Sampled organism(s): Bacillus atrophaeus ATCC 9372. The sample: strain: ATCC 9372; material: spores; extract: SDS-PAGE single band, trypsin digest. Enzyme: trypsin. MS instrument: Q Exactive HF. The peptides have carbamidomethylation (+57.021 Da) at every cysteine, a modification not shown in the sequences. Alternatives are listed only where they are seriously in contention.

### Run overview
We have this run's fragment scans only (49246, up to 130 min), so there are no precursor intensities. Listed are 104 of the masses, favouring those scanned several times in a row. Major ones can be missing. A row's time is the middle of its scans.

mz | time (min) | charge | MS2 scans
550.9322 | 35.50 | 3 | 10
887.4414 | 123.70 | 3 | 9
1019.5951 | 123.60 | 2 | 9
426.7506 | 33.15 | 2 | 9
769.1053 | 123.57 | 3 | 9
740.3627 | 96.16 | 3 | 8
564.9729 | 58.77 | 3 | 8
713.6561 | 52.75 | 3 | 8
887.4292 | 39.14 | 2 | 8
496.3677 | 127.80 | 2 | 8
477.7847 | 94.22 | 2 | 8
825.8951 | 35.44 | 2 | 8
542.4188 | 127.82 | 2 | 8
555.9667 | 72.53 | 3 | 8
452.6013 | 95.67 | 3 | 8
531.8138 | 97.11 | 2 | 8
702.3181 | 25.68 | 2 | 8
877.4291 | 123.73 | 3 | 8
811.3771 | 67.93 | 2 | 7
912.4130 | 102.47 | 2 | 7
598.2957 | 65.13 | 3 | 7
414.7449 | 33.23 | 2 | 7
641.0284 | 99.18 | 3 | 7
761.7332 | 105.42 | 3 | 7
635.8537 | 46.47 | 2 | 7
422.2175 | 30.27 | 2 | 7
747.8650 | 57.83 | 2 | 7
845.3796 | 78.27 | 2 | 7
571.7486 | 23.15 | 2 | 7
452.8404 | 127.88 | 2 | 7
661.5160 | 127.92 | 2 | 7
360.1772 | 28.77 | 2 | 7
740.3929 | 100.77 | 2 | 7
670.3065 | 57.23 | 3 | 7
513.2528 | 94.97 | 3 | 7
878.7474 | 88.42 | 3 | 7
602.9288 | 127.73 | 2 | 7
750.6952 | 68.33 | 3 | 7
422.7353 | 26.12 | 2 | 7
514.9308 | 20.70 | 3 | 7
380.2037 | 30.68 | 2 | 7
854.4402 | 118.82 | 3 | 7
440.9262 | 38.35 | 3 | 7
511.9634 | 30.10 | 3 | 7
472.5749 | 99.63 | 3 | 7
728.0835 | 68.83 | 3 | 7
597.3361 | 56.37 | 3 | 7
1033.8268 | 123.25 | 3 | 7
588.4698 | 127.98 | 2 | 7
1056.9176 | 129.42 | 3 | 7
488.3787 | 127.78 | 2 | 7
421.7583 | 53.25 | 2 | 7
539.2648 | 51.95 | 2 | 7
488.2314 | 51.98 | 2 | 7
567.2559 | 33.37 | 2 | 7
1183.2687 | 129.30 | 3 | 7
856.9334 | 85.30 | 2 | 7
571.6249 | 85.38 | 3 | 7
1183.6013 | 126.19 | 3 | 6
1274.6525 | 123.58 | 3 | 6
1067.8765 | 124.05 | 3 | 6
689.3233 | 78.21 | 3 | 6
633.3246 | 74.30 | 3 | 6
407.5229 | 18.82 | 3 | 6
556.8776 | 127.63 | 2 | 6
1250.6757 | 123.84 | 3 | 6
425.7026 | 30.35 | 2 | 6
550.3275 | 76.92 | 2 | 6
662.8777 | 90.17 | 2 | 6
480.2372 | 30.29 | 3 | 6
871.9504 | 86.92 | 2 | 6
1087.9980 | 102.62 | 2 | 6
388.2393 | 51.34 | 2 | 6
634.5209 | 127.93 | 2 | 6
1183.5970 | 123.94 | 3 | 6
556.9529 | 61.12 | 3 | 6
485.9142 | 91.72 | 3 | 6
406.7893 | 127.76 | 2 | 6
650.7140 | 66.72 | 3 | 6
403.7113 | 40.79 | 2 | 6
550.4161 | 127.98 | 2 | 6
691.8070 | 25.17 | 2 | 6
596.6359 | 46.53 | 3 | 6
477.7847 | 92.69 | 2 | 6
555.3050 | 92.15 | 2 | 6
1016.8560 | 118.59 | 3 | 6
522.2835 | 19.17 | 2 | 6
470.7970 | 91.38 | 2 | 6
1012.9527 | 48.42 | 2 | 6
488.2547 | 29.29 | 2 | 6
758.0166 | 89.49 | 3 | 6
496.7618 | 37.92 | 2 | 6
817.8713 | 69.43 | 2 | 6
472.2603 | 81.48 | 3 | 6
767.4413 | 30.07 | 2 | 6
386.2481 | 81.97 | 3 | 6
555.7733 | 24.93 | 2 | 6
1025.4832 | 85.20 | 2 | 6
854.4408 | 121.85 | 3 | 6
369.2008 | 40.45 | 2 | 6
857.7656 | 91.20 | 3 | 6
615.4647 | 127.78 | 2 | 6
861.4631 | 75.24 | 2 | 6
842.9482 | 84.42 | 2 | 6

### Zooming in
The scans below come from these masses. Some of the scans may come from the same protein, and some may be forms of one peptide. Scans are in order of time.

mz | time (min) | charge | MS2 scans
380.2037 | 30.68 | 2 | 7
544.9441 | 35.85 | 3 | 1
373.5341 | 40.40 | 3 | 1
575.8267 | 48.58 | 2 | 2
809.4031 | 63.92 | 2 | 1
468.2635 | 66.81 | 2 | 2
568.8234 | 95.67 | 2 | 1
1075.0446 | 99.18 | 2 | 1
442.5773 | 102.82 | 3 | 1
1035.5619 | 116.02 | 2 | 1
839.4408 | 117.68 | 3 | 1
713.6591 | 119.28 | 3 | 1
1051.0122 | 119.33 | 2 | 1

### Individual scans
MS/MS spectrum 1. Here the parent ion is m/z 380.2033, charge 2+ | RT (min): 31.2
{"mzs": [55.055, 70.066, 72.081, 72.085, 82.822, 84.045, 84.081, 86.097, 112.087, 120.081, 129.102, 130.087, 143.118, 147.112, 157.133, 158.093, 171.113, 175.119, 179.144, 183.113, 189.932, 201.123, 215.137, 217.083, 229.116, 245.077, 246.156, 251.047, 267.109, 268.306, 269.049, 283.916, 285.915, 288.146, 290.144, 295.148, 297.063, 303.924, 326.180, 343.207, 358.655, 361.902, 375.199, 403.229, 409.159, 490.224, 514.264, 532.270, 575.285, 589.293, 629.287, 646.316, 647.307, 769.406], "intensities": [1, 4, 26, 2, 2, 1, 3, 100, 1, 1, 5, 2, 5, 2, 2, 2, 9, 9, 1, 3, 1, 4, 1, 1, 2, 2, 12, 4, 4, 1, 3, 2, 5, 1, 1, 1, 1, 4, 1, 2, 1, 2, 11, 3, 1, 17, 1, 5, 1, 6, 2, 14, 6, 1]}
Putative IDs:
- LGVDEAR - 0.99
Peak assignments: imm. V at 72.08, imm. E-H2O at 84.05, imm. L/I at 86.10, imm. R-NH3 at 112.09, a2 at 143.12, y1-NH3 at 158.09, b2 at 171.11, y1 at 175.12, int. DE-CO at 217.08, int. DE at 245.08, y2 at 246.16, y5++ at 295.15, y3 at 375.20, y4 at 490.22, y5 at 589.29, y6-NH3 at 629.29, y6 at 646.32

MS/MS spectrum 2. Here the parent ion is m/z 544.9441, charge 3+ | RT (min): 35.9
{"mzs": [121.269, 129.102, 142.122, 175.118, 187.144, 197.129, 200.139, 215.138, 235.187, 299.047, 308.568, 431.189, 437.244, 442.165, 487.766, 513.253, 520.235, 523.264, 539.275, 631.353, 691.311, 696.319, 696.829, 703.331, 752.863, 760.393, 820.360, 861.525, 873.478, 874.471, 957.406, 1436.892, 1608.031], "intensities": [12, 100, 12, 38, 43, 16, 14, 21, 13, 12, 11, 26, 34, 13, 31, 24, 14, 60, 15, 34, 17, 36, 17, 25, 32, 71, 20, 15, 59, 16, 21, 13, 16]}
Putative IDs:
- KLTSFVHEYSHER - 0.99
Peak assignments: y1 at 175.12, y8-NH3++ at 520.24, prec-NH3+++ at 539.28, y5 at 691.31, y11++ at 696.32, y12++ at 752.86, y6 at 820.36, y7 at 957.41

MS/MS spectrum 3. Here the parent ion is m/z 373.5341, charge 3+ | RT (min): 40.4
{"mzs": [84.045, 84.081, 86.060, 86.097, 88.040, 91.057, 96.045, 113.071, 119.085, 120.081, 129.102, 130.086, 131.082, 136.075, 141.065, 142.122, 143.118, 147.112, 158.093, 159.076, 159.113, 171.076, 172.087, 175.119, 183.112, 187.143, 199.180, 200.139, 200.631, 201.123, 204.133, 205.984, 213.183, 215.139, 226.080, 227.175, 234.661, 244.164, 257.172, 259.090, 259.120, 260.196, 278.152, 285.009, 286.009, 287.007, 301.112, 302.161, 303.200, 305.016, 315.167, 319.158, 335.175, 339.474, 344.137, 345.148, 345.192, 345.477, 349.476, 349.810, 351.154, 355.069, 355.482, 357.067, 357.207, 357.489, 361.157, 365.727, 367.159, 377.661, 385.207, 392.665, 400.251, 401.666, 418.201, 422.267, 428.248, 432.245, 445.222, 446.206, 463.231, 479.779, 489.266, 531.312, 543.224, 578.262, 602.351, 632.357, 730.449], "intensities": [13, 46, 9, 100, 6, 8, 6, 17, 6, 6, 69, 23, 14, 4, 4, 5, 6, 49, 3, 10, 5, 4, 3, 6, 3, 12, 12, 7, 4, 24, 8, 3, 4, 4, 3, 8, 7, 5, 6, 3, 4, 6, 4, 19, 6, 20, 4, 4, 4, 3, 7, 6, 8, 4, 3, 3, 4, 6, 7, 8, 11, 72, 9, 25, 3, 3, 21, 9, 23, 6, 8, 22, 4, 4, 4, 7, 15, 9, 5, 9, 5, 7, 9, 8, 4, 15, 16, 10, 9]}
Putative IDs:
- AKDILDQGMK - 0.99
Peak assignments: imm. Q-NH3 at 84.05, imm. K-NH3 at 84.08, imm. L/I at 86.10, imm. D at 88.04, y1-H2O at 129.10, y1-NH3 at 130.09, y1 at 147.11, b2-NH3 at 183.11, b2 at 200.14, y2 at 278.15, int. DQG at 301.11, b3 at 315.17, y3 at 335.18, b4 at 428.25, y4-H2O at 445.22, y4-NH3 at 446.21, y4 at 463.23, y5 at 578.26
Likely also present: GTDIKLGEGVK (3+, m/z 372.88): b2 at 159.08, y3 at 303.20, y4 at 432.25, y5 at 489.27, y6 at 602.35, y7 at 730.45

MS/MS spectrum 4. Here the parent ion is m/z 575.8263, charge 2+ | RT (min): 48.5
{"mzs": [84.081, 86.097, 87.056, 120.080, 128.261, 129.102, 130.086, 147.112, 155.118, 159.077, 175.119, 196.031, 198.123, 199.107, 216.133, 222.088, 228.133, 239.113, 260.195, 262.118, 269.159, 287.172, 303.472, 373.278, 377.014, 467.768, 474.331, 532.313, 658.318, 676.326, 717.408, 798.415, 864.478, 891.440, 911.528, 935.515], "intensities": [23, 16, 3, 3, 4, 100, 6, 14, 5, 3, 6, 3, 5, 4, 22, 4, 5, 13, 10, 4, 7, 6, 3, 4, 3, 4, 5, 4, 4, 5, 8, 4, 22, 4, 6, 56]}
Putative IDs:
- SKAFNETLLK - 0.99
Peak assignments: imm. K-NH3 at 84.08, imm. L/I at 86.10, imm. N at 87.06, imm. F at 120.08, y1-H2O at 129.10, y1-NH3 at 130.09, y1 at 147.11, b2-H2O at 198.12, b2-NH3 at 199.11, b2 at 216.13, y2 at 260.20, int. FN at 262.12, b3-H2O at 269.16, b3 at 287.17, y3 at 373.28, y4 at 474.33, y9++ at 532.31, y6 at 717.41, y7 at 864.48, b8 at 891.44, y8 at 935.52

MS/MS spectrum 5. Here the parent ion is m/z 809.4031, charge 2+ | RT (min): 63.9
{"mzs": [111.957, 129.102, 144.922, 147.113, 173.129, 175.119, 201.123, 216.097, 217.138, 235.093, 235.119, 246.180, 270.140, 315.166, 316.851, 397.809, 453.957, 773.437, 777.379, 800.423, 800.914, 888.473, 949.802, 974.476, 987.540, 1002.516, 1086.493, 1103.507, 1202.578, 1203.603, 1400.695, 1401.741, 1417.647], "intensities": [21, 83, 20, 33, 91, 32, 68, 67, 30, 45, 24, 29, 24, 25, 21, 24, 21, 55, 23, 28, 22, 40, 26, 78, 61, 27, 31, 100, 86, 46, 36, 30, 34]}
Putative IDs:
- SISQVEENDQLEVK - 0.90
Peak assignments: y1-H2O at 129.10, y1 at 147.11, a2 at 173.13, b2 at 201.12, y2 at 246.18, b3-H2O at 270.14, int. SQV at 315.17, y8 at 974.48, y9-NH3 at 1086.49, y9 at 1103.51, y10 at 1202.58

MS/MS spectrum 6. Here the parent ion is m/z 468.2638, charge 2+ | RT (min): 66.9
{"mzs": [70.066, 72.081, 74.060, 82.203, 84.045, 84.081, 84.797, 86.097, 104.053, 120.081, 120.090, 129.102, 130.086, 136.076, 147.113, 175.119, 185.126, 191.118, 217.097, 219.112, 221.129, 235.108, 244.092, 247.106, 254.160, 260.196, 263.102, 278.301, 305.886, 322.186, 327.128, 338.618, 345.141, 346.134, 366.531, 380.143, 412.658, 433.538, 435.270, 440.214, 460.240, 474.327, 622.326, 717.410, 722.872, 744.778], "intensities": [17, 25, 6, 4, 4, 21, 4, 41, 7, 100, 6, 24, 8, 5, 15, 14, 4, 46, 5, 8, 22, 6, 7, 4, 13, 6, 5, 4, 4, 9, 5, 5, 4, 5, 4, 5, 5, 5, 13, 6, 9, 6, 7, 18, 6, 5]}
Compared with scan 4, this peptide measures about 215.12 Da lighter. Recurring here: scan 4's y1, y2, y4 and y6.
Putative IDs:
- AFNETLLK - 0.98
Peak assignments: imm. T at 74.06, imm. E-H2O at 84.05, imm. K-NH3 at 84.08, imm. L/I at 86.10, imm. F at 120.08, y1-H2O at 129.10, y1-NH3 at 130.09, y1 at 147.11, a2 at 191.12, b2 at 219.11, int. NE at 244.09, y2 at 260.20, int. NET-H2O at 327.13, int. NET at 345.14, y4 at 474.33, y6 at 717.41

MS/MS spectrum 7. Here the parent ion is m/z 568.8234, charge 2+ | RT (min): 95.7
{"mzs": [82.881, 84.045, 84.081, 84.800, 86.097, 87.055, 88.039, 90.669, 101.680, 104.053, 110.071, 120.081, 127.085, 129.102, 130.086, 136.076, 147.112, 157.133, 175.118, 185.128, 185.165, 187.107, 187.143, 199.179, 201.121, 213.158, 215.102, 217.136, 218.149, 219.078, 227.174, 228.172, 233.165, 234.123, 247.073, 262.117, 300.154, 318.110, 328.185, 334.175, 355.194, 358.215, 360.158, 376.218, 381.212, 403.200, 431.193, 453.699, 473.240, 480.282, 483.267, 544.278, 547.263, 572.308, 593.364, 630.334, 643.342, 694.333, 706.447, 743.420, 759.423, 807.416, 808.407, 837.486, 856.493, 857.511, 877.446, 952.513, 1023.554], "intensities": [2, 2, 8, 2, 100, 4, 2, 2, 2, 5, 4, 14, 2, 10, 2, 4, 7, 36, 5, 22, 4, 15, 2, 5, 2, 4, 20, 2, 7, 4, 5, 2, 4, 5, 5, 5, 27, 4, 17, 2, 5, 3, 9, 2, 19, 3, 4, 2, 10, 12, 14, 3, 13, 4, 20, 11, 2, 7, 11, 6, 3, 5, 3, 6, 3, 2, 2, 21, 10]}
Putative IDs:
- LADMIIVYAK - 0.99
Peak assignments: imm. K-NH3 at 84.08, imm. L/I at 86.10, imm. D at 88.04, imm. M at 104.05, y1-H2O at 129.10, y1-NH3 at 130.09, imm. Y at 136.08, y1 at 147.11, a2 at 157.13, b2 at 185.13, int. IV-CO at 185.17, int. II-CO at 199.18, y2-NH3 at 201.12, int. IV at 213.16, y2 at 218.15, int. DM-CO at 219.08, int. II at 227.17, int. DM at 247.07, b3 at 300.15, int. ADM at 318.11, int. VYA at 334.18, int. MII at 358.22, int. DMI at 360.16, y3 at 381.21, a4 at 403.20, b4 at 431.19, int. DMII at 473.24, y4 at 480.28, b5 at 544.28, y5 at 593.36, y6 at 706.45, y7 at 837.49, y8 at 952.51, y9 at 1023.55

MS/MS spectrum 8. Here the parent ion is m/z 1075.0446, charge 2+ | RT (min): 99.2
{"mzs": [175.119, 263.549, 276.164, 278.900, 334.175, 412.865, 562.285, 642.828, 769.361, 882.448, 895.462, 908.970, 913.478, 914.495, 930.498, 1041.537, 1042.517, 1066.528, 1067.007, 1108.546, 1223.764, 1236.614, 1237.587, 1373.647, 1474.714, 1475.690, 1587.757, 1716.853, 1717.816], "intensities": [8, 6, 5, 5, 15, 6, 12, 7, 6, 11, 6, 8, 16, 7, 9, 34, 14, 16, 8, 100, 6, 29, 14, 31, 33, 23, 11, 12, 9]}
Putative IDs:
- YGLVEITHQPELCAYVTR - 0.99
Peak assignments: y1 at 175.12, y2 at 276.16, b3 at 334.18, b5 at 562.29, y6 at 769.36, y7 at 882.45, b8-H2O at 895.46, b8 at 913.48, b9 at 1041.54, prec-NH3++ at 1066.53, y9 at 1108.55, y10 at 1236.61, y11 at 1373.65, y12 at 1474.71, y14 at 1716.85

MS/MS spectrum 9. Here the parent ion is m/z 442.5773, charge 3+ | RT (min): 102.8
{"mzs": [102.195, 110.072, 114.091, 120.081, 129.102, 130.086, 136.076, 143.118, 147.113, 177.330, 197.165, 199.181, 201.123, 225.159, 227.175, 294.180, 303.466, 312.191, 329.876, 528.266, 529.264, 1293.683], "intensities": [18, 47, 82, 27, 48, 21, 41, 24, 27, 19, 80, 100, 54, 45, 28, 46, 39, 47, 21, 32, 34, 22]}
Putative IDs: unidentified

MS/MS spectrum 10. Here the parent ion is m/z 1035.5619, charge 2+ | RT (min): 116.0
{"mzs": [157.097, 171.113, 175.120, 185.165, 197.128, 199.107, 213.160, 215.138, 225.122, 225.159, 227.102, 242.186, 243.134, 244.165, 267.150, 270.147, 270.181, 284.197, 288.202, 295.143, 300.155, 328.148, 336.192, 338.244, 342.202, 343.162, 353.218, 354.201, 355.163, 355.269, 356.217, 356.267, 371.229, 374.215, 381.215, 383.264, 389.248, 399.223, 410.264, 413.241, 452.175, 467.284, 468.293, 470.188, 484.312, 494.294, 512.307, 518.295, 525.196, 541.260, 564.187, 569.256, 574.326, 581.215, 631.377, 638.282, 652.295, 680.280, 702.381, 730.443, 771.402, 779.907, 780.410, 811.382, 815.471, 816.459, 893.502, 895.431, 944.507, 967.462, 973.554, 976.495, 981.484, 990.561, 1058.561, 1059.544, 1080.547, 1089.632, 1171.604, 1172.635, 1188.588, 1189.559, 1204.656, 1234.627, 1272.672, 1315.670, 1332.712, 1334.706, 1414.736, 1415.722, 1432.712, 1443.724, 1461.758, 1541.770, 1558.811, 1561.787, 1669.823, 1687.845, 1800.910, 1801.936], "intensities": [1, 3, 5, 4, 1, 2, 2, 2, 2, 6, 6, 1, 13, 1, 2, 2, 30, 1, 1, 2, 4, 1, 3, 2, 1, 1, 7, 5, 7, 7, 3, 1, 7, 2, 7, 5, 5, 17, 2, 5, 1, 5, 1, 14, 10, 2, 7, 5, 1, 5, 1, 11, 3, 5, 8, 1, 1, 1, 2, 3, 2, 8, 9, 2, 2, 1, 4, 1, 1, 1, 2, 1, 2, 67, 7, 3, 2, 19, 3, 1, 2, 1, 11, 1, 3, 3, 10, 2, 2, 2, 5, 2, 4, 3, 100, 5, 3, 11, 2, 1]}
Putative IDs:
- LGVLEPEQDVPYVLETIR - 0.99
Peak assignments: int. GV at 157.10, b2 at 171.11, y1 at 175.12, int. VL-CO at 185.17, int. VP at 197.13, int. EP-CO at 199.11, int. VL at 213.16, int. TI at 215.14, int. LE-H2O at 225.12, int. EP at 227.10, a3 at 242.19, int. LE at 243.13, b3 at 270.18, y2 at 288.20, int. VLE at 342.20, int. QDV at 343.16, int. PEQ at 355.16, a4 at 355.27, b4 at 383.26, y3 at 389.25, int. GVLE at 399.22, int. PEQD at 470.19, a5 at 484.31, b5-H2O at 494.29, b5 at 512.31, y4 at 518.30, int. PEQDV at 569.26, y5 at 631.38, y6 at 730.44, y13-NH3++ at 771.40, y13++ at 779.91, y13++ 13C at 780.41, y7 at 893.50, b9 at 981.48, y8 at 990.56, b10 at 1080.55, y9 at 1089.63, y10 at 1204.66, y11-NH3 at 1315.67, y11 at 1332.71, y12 at 1461.76, y13-NH3 at 1541.77, y13 at 1558.81, y14-H2O at 1669.82, y14 at 1687.85, y15 at 1800.91

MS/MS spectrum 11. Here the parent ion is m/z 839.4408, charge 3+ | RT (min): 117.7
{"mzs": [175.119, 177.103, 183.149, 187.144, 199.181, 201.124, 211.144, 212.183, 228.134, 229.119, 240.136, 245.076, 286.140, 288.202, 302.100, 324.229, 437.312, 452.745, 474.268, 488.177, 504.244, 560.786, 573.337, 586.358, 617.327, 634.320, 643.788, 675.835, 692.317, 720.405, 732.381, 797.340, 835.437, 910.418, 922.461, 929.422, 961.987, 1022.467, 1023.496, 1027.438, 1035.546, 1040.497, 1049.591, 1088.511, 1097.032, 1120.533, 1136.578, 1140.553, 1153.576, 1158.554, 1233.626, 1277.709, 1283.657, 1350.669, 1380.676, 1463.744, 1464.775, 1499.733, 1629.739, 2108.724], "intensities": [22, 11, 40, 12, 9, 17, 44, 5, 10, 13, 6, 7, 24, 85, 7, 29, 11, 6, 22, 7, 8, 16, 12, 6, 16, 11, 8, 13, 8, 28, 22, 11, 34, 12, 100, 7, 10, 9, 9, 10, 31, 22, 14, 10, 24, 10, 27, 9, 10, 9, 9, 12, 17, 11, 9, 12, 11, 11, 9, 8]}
Putative IDs:
- IPIISAVGHETDFTISDFVADIR - 0.99
Peak assignments: y1 at 175.12, a2 at 183.15, int. IS at 201.12, b2 at 211.14, int. AVG at 228.13, int. DI at 229.12, int. VAD at 286.14, y2 at 288.20, b3 at 324.23, b4 at 437.31, y4 at 474.27, y5 at 573.34, b12++ at 617.33, y6 at 720.41, b14-H2O++ at 732.38, y7 at 835.44, y8 at 922.46, y9 at 1035.55, y19++ at 1040.50, y20-NH3++ at 1088.51, y20++ at 1097.03, y10 at 1136.58, y21++ at 1153.58, b12 at 1233.63, y11 at 1283.66, y12-H2O at 1380.68, b14-H2O at 1463.74, y13 at 1499.73

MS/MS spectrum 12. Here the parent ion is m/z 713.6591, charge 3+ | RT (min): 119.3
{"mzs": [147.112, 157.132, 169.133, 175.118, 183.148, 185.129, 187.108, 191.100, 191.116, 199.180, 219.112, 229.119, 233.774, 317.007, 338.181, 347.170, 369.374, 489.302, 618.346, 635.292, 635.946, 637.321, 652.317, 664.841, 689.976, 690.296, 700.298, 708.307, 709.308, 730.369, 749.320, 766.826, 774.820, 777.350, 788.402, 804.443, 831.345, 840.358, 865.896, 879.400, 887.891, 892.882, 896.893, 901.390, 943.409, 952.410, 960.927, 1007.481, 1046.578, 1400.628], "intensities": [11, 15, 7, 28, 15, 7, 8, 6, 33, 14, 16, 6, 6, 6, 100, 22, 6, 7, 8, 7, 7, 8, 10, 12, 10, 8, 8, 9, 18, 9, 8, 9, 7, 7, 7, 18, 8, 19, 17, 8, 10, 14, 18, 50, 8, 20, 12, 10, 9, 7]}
Putative IDs:
- AFQIFDSWVGALNQADYR with a calcium ion in place of two protons (+37.947 Da); the site is not settled - 0.40
Peak assignments: int. AL-CO at 157.13, y1 at 175.12, int. AL at 185.13, a2 at 191.12, b2 at 219.11, y2 at 338.18, b3 at 347.17, y17+++ at 689.98, y6-NH3 at 749.32, y13++ at 766.83, y14-H2O++ at 831.35, y14++ at 840.36, y15-H2O++ at 887.89, y15++ at 896.89, y16-NH3++ at 952.41, y16++ at 960.93, y9 at 1007.48

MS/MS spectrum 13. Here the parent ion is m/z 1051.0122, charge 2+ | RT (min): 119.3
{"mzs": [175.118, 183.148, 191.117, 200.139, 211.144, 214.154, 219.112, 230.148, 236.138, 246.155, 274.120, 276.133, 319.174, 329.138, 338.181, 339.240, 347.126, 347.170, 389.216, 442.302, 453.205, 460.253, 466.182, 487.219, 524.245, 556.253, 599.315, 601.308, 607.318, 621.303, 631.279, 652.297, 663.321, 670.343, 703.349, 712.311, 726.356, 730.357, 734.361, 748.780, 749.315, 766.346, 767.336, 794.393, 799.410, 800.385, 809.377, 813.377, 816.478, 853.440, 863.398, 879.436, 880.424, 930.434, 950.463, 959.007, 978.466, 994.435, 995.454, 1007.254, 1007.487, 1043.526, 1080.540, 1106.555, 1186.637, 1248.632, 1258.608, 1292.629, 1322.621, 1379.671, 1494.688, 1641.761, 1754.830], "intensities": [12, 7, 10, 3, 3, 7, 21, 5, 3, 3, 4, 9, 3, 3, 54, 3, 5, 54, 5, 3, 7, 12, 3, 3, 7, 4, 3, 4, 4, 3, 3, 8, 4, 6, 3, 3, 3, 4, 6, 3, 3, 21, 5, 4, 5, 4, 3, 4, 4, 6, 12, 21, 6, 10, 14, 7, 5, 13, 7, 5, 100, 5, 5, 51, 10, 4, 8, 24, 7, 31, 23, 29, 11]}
Putative IDs:
- AFQIFDSWVGALNQADYR - 0.99
Peak assignments: y1 at 175.12, a2 at 191.12, b2 at 219.11, int. SW at 274.12, int. FQ at 276.13, a3 at 319.17, y2 at 338.18, b3 at 347.17, int. FQI at 389.22, y3 at 453.21, b4 at 460.25, y4 at 524.25, b5 at 607.32, y5 at 652.30, y6-NH3 at 749.32, y6 at 766.35, b7 at 809.38, y7 at 879.44, y8 at 950.46, b8 at 995.45, y9 at 1007.49, y10 at 1106.56, y11 at 1292.63, y12 at 1379.67, y13 at 1494.69, y14 at 1641.76, y15 at 1754.83

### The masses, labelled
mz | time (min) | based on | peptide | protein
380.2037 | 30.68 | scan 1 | LGVDEAR | hemE
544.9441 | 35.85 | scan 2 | KLTSFVHEYSHER | hemE
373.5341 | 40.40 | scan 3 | AKDILDQGMK | hemE
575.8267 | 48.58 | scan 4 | SKAFNETLLK | hemE
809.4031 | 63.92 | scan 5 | SISQVEENDQLEVK | xseA
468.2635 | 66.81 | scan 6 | AFNETLLK | hemE
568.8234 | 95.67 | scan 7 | LADMIIVYAK | hemE
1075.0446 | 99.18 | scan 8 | YGLVEITHQPELCAYVTR | hemE
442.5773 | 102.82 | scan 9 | unknown | -
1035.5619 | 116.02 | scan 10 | LGVLEPEQDVPYVLETIR | hemE
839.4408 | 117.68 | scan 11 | IPIISAVGHETDFTISDFVADIR | xseA
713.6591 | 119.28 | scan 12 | AFQIFDSWVGALNQADYR and a calcium ion in place of two protons (+37.947 Da), position not fixed by the fragments (only a guess) | hemE, if the peptide is right
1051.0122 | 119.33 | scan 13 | AFQIFDSWVGALNQADYR | hemE

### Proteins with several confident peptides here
- Scans 1, 2, 3, 4, 6, 7, 8, 10 and 13: 9 peptides of Uroporphyrinogen decarboxylase (hemE, A0ABM5LUQ1). These scans cover residues 2-11, 43-60, 111-128, 183-192, 201-218, 267-273, 301-310 and 333-345 of its 351 residues. Scan 12 may belong here too.
- Scans 5 and 11: 2 peptides of Exodeoxyribonuclease 7 large subunit (xseA, A0ABM5LYT0). These scans cover residues 229-251 and 417-430 of its 448 residues.